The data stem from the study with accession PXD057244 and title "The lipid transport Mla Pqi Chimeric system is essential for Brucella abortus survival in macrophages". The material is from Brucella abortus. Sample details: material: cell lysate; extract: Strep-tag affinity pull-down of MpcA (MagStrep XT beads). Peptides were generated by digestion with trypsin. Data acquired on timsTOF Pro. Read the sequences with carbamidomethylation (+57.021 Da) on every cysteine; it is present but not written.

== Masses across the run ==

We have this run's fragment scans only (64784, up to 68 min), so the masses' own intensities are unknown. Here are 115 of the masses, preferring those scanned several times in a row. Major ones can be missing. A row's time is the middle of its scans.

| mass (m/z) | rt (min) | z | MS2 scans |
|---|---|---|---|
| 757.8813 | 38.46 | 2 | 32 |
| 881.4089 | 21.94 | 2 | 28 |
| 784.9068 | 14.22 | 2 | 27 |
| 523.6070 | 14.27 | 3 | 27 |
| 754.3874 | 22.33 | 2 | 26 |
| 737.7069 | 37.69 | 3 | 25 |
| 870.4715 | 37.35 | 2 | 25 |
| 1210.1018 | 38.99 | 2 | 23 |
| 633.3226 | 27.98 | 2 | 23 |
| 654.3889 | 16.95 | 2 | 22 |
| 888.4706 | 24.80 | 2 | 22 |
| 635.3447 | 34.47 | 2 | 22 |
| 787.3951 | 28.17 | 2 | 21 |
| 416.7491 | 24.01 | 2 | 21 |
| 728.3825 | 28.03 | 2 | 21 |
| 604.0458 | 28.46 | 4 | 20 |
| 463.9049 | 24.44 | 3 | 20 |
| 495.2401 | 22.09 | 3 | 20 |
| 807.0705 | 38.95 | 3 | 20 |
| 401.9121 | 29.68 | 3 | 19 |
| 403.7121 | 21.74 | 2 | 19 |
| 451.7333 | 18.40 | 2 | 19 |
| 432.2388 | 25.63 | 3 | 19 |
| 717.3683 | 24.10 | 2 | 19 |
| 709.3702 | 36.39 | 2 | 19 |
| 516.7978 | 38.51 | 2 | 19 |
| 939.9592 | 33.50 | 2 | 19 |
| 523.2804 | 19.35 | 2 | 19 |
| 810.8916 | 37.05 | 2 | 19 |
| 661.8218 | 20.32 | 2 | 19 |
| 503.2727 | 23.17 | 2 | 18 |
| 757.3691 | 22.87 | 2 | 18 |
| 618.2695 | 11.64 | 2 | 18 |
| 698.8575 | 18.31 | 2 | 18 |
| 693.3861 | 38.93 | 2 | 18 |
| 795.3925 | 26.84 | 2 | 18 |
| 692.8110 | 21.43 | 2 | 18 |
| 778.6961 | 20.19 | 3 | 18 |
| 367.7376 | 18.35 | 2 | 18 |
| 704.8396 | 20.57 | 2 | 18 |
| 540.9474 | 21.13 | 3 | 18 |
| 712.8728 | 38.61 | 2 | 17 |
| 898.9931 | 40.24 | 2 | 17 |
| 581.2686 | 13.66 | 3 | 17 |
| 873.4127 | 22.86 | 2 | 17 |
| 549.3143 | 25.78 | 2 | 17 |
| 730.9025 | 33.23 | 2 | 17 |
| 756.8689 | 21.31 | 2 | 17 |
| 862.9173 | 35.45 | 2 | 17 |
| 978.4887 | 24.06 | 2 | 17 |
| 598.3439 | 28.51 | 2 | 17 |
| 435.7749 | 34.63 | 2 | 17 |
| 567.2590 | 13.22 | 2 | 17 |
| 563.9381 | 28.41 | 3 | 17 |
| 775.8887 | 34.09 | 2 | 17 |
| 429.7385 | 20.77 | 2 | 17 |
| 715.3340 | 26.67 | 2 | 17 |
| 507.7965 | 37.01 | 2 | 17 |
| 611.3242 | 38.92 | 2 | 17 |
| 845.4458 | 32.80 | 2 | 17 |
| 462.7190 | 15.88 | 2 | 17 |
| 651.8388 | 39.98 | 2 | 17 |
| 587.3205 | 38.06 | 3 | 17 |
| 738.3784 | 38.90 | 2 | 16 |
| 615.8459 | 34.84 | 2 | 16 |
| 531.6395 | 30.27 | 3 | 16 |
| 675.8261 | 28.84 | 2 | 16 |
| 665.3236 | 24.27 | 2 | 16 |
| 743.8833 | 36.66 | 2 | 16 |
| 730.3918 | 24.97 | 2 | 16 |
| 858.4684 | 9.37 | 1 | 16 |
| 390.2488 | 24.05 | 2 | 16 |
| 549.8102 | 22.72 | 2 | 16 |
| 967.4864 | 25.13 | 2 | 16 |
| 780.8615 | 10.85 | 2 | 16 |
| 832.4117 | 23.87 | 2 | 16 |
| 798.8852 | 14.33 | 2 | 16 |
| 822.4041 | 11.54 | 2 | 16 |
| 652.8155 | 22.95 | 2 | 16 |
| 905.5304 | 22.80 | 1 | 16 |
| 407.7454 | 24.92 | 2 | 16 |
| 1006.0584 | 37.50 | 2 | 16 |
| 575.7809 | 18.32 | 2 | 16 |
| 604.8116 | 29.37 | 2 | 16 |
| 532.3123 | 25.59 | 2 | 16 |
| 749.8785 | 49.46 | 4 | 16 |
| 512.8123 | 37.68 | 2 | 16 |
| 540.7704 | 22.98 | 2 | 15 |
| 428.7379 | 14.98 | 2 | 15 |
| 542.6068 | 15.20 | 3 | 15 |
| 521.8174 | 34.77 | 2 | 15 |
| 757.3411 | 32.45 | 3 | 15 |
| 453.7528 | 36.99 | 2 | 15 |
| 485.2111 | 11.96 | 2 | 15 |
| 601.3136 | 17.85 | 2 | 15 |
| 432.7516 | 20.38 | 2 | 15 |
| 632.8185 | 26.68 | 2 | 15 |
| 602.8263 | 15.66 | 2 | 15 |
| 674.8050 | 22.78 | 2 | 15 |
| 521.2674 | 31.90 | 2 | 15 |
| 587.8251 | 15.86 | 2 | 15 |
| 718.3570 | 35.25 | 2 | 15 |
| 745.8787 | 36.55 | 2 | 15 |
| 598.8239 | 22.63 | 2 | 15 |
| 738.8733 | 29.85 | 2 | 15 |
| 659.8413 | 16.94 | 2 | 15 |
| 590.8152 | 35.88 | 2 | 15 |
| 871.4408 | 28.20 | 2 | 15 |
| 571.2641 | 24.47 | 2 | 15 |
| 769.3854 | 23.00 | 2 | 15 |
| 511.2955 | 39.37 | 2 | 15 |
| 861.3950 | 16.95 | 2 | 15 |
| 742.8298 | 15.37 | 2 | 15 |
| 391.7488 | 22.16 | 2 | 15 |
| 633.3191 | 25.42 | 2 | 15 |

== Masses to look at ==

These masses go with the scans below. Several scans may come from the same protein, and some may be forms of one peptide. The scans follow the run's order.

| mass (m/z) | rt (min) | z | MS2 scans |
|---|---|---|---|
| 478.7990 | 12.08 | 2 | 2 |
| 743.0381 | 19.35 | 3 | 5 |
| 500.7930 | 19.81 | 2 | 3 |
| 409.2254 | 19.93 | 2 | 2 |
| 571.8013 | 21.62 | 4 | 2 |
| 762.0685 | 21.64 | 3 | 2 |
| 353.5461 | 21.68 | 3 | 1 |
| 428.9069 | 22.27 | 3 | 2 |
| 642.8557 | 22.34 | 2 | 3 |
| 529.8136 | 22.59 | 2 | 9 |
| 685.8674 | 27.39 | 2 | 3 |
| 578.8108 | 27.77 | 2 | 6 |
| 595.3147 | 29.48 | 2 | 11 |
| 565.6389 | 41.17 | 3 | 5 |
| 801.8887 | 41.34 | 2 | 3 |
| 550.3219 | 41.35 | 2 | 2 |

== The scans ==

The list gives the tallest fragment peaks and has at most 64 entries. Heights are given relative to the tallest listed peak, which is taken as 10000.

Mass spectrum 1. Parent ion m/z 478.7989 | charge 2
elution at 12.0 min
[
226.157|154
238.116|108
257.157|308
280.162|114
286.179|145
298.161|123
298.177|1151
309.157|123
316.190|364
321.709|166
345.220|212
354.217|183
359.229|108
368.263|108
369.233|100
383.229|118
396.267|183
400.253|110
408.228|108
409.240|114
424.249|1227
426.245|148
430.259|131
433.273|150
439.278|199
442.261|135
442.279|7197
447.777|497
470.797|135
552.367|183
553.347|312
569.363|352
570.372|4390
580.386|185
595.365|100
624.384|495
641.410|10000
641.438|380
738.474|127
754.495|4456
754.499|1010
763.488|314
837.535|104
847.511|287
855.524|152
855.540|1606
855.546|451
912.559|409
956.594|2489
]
Proposed sequence: TTIAKPAVR
How sure: 0.99
Protein: phosphoserine transaminase (serC, Q57BJ3)
Interpreted peaks: y3+ at 345.220 | y4+ at 442.279 | y5+ at 570.372 | y6+ at 641.410 | y7+ at 754.495 | y8+ at 855.540 | b3+ at 316.190 | y2-NH3+ at 257.157 | y5-NH3+ at 553.347 | y6-NH3+ at 624.384 | y7-NH3++ at 369.233 | y8-H2O+ at 837.535 | b3-H2O+ at 298.177 | b8-NH3++ at 383.229 | p+ at 956.594 | int. KP at 226.157 | int. TIA at 286.179

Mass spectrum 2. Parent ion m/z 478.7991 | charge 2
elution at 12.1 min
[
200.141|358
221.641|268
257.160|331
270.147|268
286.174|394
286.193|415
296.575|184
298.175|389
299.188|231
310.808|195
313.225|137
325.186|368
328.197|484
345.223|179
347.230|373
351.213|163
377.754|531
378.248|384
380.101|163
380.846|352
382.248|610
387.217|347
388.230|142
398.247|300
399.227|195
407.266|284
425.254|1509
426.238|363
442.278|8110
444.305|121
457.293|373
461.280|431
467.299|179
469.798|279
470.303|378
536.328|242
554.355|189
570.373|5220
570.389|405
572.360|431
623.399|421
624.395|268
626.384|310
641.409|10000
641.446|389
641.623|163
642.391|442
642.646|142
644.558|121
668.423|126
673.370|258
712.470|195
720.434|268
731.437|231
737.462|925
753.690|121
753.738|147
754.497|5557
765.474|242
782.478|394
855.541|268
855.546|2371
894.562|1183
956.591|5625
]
Same precursor as scan 1 and at about the same time. Recurring here: that scan's y3+, y4+, y5+, y6+, y7+ and y8+.
Proposed sequence: TTIAKPAVR
How sure: 0.99
Protein: phosphoserine transaminase (serC, Q57BJ3)
Interpreted peaks: y3+ at 345.223 | y4+ at 442.278 | y4++ at 221.641 | y5+ at 570.373 | y6+ at 641.409 | y7+ at 754.497 | y7++ at 377.754 | y8+ at 855.541 | b4+ at 387.217 | b8+ at 782.478 | y2-NH3+ at 257.160 | y3-NH3+ at 328.197 | y4-NH3+ at 425.254 | y6-NH3+ at 624.395 | y7-NH3+ at 737.462 | b3-H2O+ at 298.175 | p-H2O++ at 469.798 | p+ at 956.591 | int. AK at 200.141 | int. TIA at 286.174 | int. IAK at 313.225

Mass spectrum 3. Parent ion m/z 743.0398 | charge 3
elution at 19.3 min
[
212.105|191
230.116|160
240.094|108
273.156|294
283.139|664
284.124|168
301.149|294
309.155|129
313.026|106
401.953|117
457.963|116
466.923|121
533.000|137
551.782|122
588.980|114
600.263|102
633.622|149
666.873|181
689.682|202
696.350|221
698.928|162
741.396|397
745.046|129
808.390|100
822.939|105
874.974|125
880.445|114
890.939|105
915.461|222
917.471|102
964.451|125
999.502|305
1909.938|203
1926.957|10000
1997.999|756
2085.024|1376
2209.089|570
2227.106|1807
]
Proposed sequence: no reliable match

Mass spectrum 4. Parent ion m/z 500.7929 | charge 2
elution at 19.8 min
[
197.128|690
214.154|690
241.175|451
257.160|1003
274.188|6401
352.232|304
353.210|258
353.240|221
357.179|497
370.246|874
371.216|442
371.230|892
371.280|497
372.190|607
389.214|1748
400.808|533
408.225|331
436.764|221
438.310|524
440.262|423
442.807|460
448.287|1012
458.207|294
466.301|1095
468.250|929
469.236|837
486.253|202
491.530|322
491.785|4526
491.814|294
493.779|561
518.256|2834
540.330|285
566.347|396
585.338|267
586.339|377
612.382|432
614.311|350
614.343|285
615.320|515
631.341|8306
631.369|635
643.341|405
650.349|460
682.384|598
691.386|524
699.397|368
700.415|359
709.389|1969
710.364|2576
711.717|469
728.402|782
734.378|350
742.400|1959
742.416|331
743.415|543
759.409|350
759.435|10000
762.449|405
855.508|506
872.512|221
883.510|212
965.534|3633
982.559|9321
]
Proposed sequence: QLKLEDVR
How sure: 0.99
Protein: phosphoserine transaminase (serC, Q57BJ3)
Interpreted peaks: y2+ at 274.188 | y3+ at 389.214 | y4+ at 518.256 | y5+ at 631.341 | y6+ at 759.435 | y7+ at 872.512 | y7++ at 436.764 | b3+ at 370.246 | y2-NH3+ at 257.160 | y3-NH3+ at 372.190 | y5-NH3+ at 614.311 | y6-NH3+ at 742.416 | y6-H2O++ at 371.216 | b3-H2O+ at 352.232 | b4-NH3+ at 466.301 | b6-H2O+ at 709.389 | b6-NH3+ at 710.364 | a2+ at 214.154 | p-H2O++ at 491.785 | int. KLE at 371.230 | int. KLED at 486.253

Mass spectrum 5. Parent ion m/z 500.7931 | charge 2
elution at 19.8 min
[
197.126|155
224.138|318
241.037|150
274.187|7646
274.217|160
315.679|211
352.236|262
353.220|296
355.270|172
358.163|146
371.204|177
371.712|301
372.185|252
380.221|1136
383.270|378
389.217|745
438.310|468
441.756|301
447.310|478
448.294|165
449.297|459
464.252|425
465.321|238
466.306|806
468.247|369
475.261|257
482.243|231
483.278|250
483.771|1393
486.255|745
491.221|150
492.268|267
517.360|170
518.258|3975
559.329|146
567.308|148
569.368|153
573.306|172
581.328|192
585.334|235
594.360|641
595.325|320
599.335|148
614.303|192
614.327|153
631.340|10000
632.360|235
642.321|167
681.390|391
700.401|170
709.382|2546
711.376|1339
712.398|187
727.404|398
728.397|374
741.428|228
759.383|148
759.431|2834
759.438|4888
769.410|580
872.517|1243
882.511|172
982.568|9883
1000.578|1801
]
Same precursor as scan 4 and at about the same time. The peaks in common include scan 4's y2+, y3+, y4+, y5+, y6+ and y7+.
Proposed sequence: QLKLEDVR
How sure: 0.99
Protein: phosphoserine transaminase (serC, Q57BJ3)
Interpreted peaks: y2+ at 274.187 | y3+ at 389.217 | y4+ at 518.258 | y5+ at 631.340 | y6+ at 759.438 | y6++ at 380.221 | y7+ at 872.517 | b6+ at 727.404 | y3-H2O+ at 371.204 | y3-NH3+ at 372.185 | y6-H2O+ at 741.428 | y6-NH3++ at 371.712 | b2-H2O+ at 224.138 | b3-H2O+ at 352.236 | b3-NH3+ at 353.220 | b4-H2O+ at 465.321 | b4-NH3+ at 466.306 | b5-H2O+ at 594.360 | b6-H2O+ at 709.382 | p+ at 1000.578 | int. LKL at 355.270 | int. LED at 358.163 | int. KLED at 486.255

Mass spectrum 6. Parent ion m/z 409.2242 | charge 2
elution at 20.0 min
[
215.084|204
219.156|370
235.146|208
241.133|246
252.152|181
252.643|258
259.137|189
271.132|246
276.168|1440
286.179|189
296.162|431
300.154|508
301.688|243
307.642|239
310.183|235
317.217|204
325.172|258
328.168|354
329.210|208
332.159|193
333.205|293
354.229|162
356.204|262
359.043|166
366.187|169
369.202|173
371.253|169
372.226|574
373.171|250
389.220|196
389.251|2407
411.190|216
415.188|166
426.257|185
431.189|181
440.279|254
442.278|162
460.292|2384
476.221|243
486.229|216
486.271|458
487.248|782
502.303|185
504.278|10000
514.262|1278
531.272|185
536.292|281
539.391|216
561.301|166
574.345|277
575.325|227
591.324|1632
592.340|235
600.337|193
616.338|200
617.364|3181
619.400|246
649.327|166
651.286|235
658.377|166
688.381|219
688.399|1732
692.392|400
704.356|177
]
Proposed sequence: EAIDLTR
How sure: 0.99
Protein: phosphoserine transaminase (serC, Q57BJ3)
Interpreted peaks: y2+ at 276.168 | y3+ at 389.251 | y4+ at 504.278 | y4++ at 252.643 | y5+ at 617.364 | y6+ at 688.399 | y2-NH3+ at 259.137 | y3-NH3+ at 372.226 | y4-H2O+ at 486.271 | y4-NH3+ at 487.248 | y5-NH3+ at 600.337 | b3-H2O+ at 296.162 | b4-H2O+ at 411.190 | a3+ at 286.179 | int. AID at 300.154

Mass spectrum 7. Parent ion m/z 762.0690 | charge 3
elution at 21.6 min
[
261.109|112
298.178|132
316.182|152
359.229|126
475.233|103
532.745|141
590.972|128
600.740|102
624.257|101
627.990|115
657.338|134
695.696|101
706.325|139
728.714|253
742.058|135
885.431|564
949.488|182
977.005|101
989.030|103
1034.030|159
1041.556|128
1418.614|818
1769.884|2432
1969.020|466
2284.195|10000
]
Relative to scan 2, this peptide measures about 1327.60 Da heavier. Shifted by that mass, divided by the ion's charge: that scan's y4+ to 1769.884 (y17+ here), y4++ to 885.431 (y17++ here), y6+ to 1969.020 (y19+ here), y7++ to 1041.556 (y20++ here).
Proposed sequence: TTIAKPAVRPANPNFSSGPCAK
How sure: 0.90
Protein: phosphoserine transaminase (serC, Q57BJ3)
Interpreted peaks: y4+ at 475.233 | y7+ at 706.325 | y10++ at 532.745 | y17+ at 1769.884 | y17++ at 885.431 | y18++ at 949.488 | y19+ at 1969.020 | y20++ at 1041.556 | b3+ at 316.182 | b20++ at 1034.030 | b3-H2O+ at 298.178 | p+ at 2284.195

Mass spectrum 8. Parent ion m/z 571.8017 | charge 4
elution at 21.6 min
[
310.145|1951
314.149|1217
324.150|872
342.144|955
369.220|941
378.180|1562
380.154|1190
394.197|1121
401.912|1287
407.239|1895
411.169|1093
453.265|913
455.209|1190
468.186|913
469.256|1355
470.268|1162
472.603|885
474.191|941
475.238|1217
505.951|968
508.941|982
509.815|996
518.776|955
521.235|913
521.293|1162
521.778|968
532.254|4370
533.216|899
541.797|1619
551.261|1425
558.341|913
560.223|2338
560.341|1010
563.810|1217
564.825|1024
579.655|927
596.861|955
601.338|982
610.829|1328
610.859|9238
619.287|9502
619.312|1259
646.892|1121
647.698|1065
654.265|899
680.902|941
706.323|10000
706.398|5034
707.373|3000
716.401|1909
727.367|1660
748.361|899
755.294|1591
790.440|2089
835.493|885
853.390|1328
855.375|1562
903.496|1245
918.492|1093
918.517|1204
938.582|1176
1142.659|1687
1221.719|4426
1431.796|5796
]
Proposed sequence: TTIAKPAVRPANPNFSSGPCAK
How sure: 0.90
Protein: phosphoserine transaminase (serC, Q57BJ3)
Interpreted peaks: y3+ at 378.180 | y4+ at 475.238 | y5+ at 532.254 | y6+ at 619.287 | y6++ at 310.145 | y7+ at 706.323 | y8+ at 853.390 | b9+ at 938.582 | b12++ at 610.859 | b14+ at 1431.796 | b14++ at 716.401 | b4-H2O+ at 369.220 | b10-NH3++ at 509.815

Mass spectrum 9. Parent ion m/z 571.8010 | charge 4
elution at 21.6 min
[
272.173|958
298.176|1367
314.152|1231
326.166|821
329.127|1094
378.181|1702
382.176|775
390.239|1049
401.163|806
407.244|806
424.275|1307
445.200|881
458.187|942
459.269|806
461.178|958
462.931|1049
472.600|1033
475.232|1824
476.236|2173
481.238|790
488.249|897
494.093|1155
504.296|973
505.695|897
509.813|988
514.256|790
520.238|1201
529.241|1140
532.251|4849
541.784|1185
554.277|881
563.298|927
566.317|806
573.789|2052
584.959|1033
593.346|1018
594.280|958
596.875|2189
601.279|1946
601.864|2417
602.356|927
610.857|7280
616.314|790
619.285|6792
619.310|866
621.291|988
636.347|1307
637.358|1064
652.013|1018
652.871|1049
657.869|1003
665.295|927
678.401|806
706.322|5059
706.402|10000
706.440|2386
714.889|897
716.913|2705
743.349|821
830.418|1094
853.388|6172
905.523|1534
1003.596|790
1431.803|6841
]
Same precursor as scan 8 and at about the same time. Shared peaks include scan 8's b12++, b14+, y3+, y4+, y5+, y6+, y7+ and y8+.
Proposed sequence: TTIAKPAVRPANPNFSSGPCAK
How sure: 0.90
Protein: phosphoserine transaminase (serC, Q57BJ3)
Interpreted peaks: y3+ at 378.181 | y4+ at 475.232 | y5+ at 532.251 | y6+ at 619.285 | y7+ at 706.322 | y8+ at 853.388 | b12++ at 610.857 | b14+ at 1431.803 | b19+++ at 636.347 | y6-H2O+ at 601.279 | y13-NH3++ at 665.295 | y14-NH3++ at 743.349 | b3-H2O+ at 298.176 | b10-NH3++ at 509.813 | int. PCA at 329.127

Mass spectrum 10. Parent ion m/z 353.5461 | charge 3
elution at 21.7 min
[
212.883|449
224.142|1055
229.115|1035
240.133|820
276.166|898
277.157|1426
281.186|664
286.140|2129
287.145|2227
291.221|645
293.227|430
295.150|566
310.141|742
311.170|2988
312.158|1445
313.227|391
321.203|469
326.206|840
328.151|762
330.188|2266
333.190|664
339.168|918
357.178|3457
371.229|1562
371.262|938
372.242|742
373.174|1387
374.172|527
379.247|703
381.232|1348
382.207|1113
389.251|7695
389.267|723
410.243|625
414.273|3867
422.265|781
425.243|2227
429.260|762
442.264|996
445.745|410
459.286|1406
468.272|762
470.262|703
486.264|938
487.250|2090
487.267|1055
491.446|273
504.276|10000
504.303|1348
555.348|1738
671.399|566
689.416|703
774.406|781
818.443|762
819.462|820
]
Against scan 6, this peptide measures about 241.18 Da heavier. Recurring here: scan 6's y2+, y3+ and y4+.
Proposed sequence: LKEAIDLTR
How sure: 0.99
Protein: phosphoserine transaminase (serC, Q57BJ3)
Interpreted peaks: y2+ at 276.166 | y3+ at 389.251 | y4+ at 504.276 | b3+ at 371.229 | b4+ at 442.264 | b5+ at 555.348 | y4-H2O+ at 486.264 | y4-NH3+ at 487.250 | b4-NH3+ at 425.243 | a4+ at 414.273

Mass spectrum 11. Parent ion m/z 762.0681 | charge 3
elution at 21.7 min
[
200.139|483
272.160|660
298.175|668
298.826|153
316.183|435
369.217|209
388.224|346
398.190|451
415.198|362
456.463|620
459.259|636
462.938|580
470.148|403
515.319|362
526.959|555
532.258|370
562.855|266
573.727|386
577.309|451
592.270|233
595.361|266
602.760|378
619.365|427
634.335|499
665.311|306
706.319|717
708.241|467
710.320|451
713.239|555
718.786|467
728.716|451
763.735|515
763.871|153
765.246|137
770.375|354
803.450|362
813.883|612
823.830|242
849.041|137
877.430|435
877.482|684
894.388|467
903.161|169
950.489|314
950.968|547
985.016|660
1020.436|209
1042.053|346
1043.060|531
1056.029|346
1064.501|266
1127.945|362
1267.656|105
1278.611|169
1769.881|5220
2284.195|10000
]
The same precursor as scan 7 and at about the same time. Recurring here: that scan's b3+, y7+ and y17+.
Proposed sequence: TTIAKPAVRPANPNFSSGPCAK
How sure: 0.60
Protein: phosphoserine transaminase (serC, Q57BJ3), if the peptide is right
Interpreted peaks: y5+ at 532.258 | y7+ at 706.319 | y10+ at 1064.501 | y17+ at 1769.881 | y19++ at 985.016 | b3+ at 316.183 | b5+ at 515.319 | y2-H2O+ at 200.139 | y13-NH3++ at 665.311 | b3-H2O+ at 298.175 | b4-H2O+ at 369.217 | p+ at 2284.195

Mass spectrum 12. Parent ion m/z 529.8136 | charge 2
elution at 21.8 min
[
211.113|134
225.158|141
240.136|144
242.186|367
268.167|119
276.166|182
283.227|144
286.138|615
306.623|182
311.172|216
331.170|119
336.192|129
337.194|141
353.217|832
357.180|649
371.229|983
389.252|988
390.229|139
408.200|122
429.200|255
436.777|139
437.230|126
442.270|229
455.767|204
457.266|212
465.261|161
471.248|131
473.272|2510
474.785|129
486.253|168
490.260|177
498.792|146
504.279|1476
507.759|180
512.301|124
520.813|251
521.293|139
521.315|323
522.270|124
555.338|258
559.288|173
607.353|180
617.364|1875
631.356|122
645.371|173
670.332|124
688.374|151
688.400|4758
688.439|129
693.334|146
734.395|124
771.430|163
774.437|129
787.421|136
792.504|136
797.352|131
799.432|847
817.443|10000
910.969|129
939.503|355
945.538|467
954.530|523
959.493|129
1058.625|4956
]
The same neutral mass as scan 10, at another charge and at about the same time. Recurring here: scan 10's b3+, b4+, y2+, y3+ and y4+.
Proposed sequence: LKEAIDLTR
How sure: 0.99
Protein: phosphoserine transaminase (serC, Q57BJ3)
Interpreted peaks: y2+ at 276.166 | y3+ at 389.252 | y4+ at 504.279 | y5+ at 617.364 | y6+ at 688.400 | y7+ at 817.443 | y8+ at 945.538 | y8++ at 473.272 | b2+ at 242.186 | b3+ at 371.229 | b4+ at 442.270 | y6-NH3++ at 336.192 | y7-H2O+ at 799.432 | b2-NH3+ at 225.158 | b3-H2O+ at 353.217 | p-H2O++ at 520.813 | p+ at 1058.625 | int. EAID at 429.200 | p-H2O++ isotope at 521.315

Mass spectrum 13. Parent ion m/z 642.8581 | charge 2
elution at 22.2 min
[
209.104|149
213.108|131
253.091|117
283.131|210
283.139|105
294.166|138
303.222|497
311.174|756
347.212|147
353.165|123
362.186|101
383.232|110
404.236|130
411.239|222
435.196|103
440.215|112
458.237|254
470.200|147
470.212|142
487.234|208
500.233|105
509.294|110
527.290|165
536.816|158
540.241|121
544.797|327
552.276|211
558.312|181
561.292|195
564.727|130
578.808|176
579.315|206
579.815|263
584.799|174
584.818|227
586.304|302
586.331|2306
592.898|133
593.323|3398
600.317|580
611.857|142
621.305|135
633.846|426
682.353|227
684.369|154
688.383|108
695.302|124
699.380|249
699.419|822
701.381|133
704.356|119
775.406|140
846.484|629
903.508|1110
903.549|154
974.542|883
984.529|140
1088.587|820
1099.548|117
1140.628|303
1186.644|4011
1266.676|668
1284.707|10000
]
Proposed sequence: VPNAGFIPADRK
How sure: 0.99
Protein: phosphoserine transaminase (serC, Q57BJ3)
Interpreted peaks: y5+ at 586.331 | y6+ at 699.419 | y7+ at 846.484 | y8+ at 903.508 | y9+ at 974.542 | y10+ at 1088.587 | y10++ at 544.797 | y11++ at 593.323 | b3+ at 311.174 | b6+ at 586.304 | b7+ at 699.380 | b7-NH3+ at 682.353 | b11-NH3++ at 561.292 | p-H2O++ at 633.846 | p+ at 1284.707 | int. PNA at 283.139 | int. PNAGF at 487.234 | int. PNAGFI at 600.317

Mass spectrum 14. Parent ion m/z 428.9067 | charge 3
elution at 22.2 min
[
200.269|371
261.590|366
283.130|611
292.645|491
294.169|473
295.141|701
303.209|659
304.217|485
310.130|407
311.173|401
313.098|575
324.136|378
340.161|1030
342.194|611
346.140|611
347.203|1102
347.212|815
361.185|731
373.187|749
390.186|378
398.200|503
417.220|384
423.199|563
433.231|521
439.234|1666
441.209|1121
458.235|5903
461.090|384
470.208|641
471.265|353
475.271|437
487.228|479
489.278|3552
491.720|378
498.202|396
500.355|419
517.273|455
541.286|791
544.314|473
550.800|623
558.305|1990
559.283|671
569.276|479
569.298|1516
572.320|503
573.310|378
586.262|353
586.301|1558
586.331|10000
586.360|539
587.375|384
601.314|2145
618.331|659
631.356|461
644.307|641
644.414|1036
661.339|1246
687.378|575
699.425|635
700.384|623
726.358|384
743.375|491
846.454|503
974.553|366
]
The same neutral mass as scan 13, in a different charge state and at about the same time. Shared peaks include that scan's b3+, b6+, y5+, y6+ and y9+.
Proposed sequence: VPNAGFIPADRK
How sure: 0.99
Protein: phosphoserine transaminase (serC, Q57BJ3)
Interpreted peaks: y2+ at 303.209 | y4+ at 489.278 | y5+ at 586.331 | y6+ at 699.425 | y9+ at 974.553 | b3+ at 311.173 | b5+ at 439.234 | b6+ at 586.301 | y4-H2O+ at 471.265 | y5-NH3+ at 569.298 | b6-NH3+ at 569.276 | a6+ at 558.305 | int. PNAG at 340.161

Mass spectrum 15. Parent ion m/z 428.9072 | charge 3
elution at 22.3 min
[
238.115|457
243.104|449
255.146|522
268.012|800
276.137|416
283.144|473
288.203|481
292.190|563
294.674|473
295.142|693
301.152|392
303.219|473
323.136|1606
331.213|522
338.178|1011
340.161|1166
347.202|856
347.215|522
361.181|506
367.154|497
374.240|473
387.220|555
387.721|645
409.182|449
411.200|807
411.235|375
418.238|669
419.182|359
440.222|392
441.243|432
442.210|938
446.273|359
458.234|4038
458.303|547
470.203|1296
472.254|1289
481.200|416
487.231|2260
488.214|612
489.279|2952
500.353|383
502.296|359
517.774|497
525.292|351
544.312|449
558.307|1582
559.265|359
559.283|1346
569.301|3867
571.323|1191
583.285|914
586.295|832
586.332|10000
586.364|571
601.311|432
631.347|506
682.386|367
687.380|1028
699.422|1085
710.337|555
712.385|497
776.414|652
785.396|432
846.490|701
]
Same precursor as scan 14 and at about the same time. The peaks in common include that scan's b6+, y4+, y5+ and y6+.
Proposed sequence: VPNAGFIPADRK
How sure: 0.99
Protein: phosphoserine transaminase (serC, Q57BJ3)
Interpreted peaks: y2+ at 303.219 | y3+ at 418.238 | y4+ at 489.279 | y5+ at 586.332 | y6+ at 699.422 | y7+ at 846.490 | b6+ at 586.295 | y4-NH3+ at 472.254 | y5-NH3+ at 569.301 | y6-NH3+ at 682.386 | a6+ at 558.307 | int. AGF at 276.137 | int. PNAG at 340.161 | int. PNAGF at 487.231

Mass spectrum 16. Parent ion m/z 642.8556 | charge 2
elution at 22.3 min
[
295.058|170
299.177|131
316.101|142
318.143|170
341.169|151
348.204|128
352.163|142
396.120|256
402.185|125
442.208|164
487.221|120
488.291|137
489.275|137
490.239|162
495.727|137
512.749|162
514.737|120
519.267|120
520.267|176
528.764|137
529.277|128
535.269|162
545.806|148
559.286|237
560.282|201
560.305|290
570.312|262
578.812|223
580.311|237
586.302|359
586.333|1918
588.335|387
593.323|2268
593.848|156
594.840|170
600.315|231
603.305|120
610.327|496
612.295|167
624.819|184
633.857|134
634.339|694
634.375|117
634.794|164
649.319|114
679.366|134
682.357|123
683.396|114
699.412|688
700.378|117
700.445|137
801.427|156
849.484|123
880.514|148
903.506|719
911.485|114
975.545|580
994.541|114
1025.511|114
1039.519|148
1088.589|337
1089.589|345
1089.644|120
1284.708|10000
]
The same neutral mass as scan 14, at another charge and at about the same time. The peaks in common include that scan's b6+, y4+, y5+ and y6+.
Proposed sequence: VPNAGFIPADRK
How sure: 0.99
Protein: phosphoserine transaminase (serC, Q57BJ3)
Interpreted peaks: y4+ at 489.275 | y5+ at 586.333 | y6+ at 699.412 | y8+ at 903.506 | y10+ at 1088.589 | y11++ at 593.323 | b6+ at 586.302 | b7-NH3+ at 682.357 | p-H2O++ at 633.857 | p-NH3++ at 634.339 | p+ at 1284.708 | int. PNAGFI at 600.315 | y10+ isotope at 1089.589

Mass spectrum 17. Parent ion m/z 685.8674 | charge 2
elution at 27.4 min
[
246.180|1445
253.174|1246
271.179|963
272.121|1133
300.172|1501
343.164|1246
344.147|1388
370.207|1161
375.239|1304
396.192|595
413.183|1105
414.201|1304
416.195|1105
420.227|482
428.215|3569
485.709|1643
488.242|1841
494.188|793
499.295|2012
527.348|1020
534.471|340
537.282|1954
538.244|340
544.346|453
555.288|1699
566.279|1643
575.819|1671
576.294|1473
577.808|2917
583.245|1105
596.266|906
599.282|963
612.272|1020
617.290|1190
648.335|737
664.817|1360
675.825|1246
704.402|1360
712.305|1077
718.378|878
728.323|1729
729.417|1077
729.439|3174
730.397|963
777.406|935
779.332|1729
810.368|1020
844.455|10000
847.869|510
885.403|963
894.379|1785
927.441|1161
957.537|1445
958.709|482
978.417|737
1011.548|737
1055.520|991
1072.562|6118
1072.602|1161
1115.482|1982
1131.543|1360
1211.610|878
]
Proposed sequence: AAGVDIDNAQAVVK
How sure: 0.90
Protein: Uncharacterized protein (BruAb2_0236, Q579L0)
Interpreted peaks: y2+ at 246.180 | y5+ at 544.346 | y7+ at 729.417 | y8+ at 844.455 | y9+ at 957.537 | y10+ at 1072.562 | b5+ at 414.201 | y10-NH3+ at 1055.520 | y11-NH3++ at 577.808 | y12-NH3+ at 1211.610 | b5-H2O+ at 396.192 | b9-NH3+ at 810.368 | int. IDN at 343.164 | int. DID at 344.147 | int. AQAV at 370.207

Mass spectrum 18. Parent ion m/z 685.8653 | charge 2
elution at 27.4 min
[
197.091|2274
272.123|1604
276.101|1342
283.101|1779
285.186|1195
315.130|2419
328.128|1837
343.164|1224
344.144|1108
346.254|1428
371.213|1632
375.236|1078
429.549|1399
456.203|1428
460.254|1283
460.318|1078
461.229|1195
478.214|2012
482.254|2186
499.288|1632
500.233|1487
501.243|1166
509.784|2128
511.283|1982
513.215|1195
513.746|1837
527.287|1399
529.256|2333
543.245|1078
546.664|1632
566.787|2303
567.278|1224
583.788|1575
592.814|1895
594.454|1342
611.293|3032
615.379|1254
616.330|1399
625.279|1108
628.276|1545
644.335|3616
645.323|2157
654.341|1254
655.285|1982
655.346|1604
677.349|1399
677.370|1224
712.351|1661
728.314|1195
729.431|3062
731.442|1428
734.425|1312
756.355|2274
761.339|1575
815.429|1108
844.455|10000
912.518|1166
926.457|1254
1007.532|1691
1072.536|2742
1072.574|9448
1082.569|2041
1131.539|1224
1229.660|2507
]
The same precursor as scan 17 and at about the same time. Recurring here: that scan's y7+, y8+ and y10+.
Proposed sequence: AAGVDIDNAQAVVK
How sure: 0.90
Protein: Uncharacterized protein (BruAb2_0236, Q579L0)
Interpreted peaks: y6+ at 615.379 | y7+ at 729.431 | y8+ at 844.455 | y10+ at 1072.574 | b6+ at 527.287 | b8+ at 756.355 | a6+ at 499.288 | p-NH3++ at 677.349 | int. GVD at 272.123 | int. IDN at 343.164 | int. DID at 344.144

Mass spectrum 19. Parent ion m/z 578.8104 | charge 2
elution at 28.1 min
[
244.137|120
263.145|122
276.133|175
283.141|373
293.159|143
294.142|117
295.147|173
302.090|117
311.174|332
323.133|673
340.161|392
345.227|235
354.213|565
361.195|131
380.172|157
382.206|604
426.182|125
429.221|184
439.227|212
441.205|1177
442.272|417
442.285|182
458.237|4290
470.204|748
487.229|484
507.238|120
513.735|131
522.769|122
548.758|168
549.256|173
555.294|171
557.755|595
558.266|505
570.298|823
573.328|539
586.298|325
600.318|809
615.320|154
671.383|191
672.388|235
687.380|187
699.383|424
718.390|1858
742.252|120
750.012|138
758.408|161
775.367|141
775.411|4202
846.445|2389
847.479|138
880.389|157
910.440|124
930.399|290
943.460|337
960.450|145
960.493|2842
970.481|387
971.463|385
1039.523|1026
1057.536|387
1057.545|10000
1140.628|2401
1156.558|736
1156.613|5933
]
Against scan 16, this peptide measures about 128.09 Da lighter. The peaks in common include that scan's b6+. Shifted by that mass: scan 16's y5+ to 458.237 (y4+ here), y8+ to 775.411 (y7+ here), y10+ to 960.493 (y9+ here).
Proposed sequence: VPNAGFIPADR
How sure: 0.99
Protein: phosphoserine transaminase (serC, Q57BJ3)
Interpreted peaks: y4+ at 458.237 | y6+ at 718.390 | y7+ at 775.411 | y8+ at 846.445 | y9+ at 960.493 | y10+ at 1057.545 | b3+ at 311.174 | b4+ at 382.206 | b5+ at 439.227 | b6+ at 586.298 | b7+ at 699.383 | y4-NH3+ at 441.205 | y9-NH3+ at 943.460 | y10-H2O+ at 1039.523 | b3-H2O+ at 293.159 | b3-NH3+ at 294.142 | a4+ at 354.213 | p-NH3++ at 570.298 | p+ at 1156.613 | int. AGF at 276.133 | int. PNA at 283.141 | int. PNAG at 340.161 | int. PNAGF at 487.229 | int. PNAGFI at 600.318

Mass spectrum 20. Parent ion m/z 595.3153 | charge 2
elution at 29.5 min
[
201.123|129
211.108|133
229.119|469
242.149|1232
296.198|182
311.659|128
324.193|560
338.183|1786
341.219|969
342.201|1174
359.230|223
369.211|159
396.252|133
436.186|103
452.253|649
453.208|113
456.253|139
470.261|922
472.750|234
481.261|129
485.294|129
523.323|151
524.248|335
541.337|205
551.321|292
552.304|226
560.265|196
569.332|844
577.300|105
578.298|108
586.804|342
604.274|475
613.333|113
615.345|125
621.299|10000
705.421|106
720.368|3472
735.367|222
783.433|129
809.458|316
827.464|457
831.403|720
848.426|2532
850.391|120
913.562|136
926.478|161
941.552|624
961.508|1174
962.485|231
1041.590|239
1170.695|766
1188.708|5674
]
Proposed sequence: EVLQVPADYR
How sure: 0.99
Protein: phosphoserine transaminase (serC, Q57BJ3)
Interpreted peaks: y2+ at 338.183 | y3+ at 453.208 | y4+ at 524.248 | y5+ at 621.299 | y6+ at 720.368 | y7+ at 848.426 | y8+ at 961.508 | y8++ at 481.261 | b2+ at 229.119 | b3+ at 342.201 | b4+ at 470.261 | b5+ at 569.332 | y3-NH3+ at 436.186 | y5-NH3+ at 604.274 | y7-NH3+ at 831.403 | y8-NH3++ at 472.750 | b2-H2O+ at 211.108 | b3-H2O+ at 324.193 | b4-H2O+ at 452.253 | b5-H2O+ at 551.321 | b5-NH3+ at 552.304 | a2+ at 201.123 | a5+ at 541.337 | p-NH3++ at 586.804 | int. LQ at 242.149 | int. VLQ at 341.219

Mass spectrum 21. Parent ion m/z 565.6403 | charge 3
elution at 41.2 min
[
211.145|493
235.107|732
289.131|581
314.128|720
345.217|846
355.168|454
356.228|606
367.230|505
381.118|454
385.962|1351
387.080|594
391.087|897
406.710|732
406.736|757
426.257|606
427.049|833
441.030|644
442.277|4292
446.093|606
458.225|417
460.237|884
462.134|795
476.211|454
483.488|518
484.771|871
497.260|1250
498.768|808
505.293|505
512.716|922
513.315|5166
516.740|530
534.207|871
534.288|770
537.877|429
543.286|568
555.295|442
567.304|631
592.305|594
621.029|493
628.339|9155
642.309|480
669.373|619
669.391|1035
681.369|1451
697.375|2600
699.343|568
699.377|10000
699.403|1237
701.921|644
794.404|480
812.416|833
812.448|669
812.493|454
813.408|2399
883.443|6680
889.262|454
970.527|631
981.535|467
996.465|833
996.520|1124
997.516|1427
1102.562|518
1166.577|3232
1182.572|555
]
Proposed sequence: RPGWSLDALADAPLGR
How sure: 0.99
Protein: phosphoserine transaminase (serC, Q57BJ3)
Interpreted peaks: y4+ at 442.277 | y5+ at 513.315 | y6+ at 628.339 | y7+ at 699.377 | y8+ at 812.448 | y8++ at 406.736 | b4+ at 497.260 | b6+ at 697.375 | b7+ at 812.416 | b7++ at 406.710 | b8+ at 883.443 | b9+ at 996.520 | b9++ at 498.768 | b10++ at 534.288 | b11+ at 1182.572 | y7-H2O+ at 681.369 | b7-H2O+ at 794.404 | int. PL at 211.145

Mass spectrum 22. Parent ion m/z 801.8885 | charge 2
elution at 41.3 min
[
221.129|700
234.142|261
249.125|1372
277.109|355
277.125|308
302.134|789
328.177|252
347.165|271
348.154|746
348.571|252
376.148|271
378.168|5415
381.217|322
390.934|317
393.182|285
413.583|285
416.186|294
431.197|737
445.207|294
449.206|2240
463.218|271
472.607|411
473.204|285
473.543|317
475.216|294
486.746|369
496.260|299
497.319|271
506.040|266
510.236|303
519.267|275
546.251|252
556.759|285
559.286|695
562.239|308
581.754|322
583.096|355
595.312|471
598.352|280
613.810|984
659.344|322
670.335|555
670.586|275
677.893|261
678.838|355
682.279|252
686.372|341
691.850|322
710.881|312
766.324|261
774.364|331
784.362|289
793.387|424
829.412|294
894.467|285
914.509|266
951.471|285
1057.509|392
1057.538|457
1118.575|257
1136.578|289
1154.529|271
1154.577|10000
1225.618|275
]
Proposed sequence: TFEAPYGEIVDFSK
How sure: 0.99
Protein: phosphoserine transaminase (serC, Q57BJ3)
Interpreted peaks: y3+ at 381.217 | y5+ at 595.312 | y8+ at 894.467 | y9+ at 1057.538 | y10+ at 1154.577 | y11+ at 1225.618 | b2+ at 249.125 | b3+ at 378.168 | b4+ at 449.206 | y10-H2O+ at 1136.578 | b4-H2O+ at 431.197 | a2+ at 221.129 | p-NH3++ at 793.387 | int. FEA at 348.154 | int. YGEI at 463.218 | int. PYGEIV at 659.344

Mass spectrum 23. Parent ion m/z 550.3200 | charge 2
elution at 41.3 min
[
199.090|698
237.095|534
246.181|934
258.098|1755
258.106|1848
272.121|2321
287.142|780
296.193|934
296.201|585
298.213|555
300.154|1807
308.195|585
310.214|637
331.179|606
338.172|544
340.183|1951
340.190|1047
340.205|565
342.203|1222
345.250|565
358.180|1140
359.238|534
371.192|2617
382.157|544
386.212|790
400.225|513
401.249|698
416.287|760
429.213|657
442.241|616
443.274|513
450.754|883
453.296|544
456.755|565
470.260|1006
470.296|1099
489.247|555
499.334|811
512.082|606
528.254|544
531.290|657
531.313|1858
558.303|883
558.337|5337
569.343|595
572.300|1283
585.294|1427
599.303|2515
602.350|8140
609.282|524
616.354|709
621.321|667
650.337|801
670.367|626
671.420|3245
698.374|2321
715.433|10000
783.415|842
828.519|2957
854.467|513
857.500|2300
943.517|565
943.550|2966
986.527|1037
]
Proposed sequence: LEWIGAALAR
How sure: 0.99
Protein: Uncharacterized protein (BruAb2_0236, Q579L0)
Interpreted peaks: y3+ at 359.238 | y6+ at 558.337 | y7+ at 671.420 | y8+ at 857.500 | y9+ at 986.527 | b3+ at 429.213 | b6+ at 670.367 | b8+ at 854.467

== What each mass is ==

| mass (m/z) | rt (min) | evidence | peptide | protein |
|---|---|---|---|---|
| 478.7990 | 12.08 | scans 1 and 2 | TTIAKPAVR | serC |
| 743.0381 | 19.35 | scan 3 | not assigned | - |
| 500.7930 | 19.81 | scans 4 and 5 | QLKLEDVR | serC |
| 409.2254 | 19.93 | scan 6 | EAIDLTR | serC |
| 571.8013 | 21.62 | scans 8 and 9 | TTIAKPAVRPANPNFSSGPCAK | serC |
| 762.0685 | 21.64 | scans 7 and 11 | TTIAKPAVRPANPNFSSGPCAK | serC |
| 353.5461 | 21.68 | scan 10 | LKEAIDLTR | serC |
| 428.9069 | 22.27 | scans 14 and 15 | VPNAGFIPADRK | serC |
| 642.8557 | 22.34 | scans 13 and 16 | VPNAGFIPADRK | serC |
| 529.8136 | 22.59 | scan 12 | LKEAIDLTR | serC |
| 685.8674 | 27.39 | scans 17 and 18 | AAGVDIDNAQAVVK | Uncharacterized protein (Q579L0) |
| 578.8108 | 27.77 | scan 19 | VPNAGFIPADR | serC |
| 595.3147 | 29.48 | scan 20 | EVLQVPADYR | serC |
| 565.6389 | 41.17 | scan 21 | RPGWSLDALADAPLGR | serC |
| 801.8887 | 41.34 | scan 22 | TFEAPYGEIVDFSK | serC |
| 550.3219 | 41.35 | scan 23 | LEWIGAALAR | Uncharacterized protein (Q579L0) |

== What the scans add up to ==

- Scans 1, 2, 4, 5, 6, 7, 8, 9, 10, 12, 13, 14, 15, 16, 19, 20, 21 and 22: 10 peptides of phosphoserine transaminase (serC, Q57BJ3). These scans cover residues 2-39, 50-68, 112-133 and 153-164 of its 391 residues. Scan 11 may belong here too.
- Scans 17, 18 and 23: 2 peptides of Uncharacterized protein (BruAb2_0236, Q579L0). These scans cover residues 211-224 and 384-393 of its 393 residues.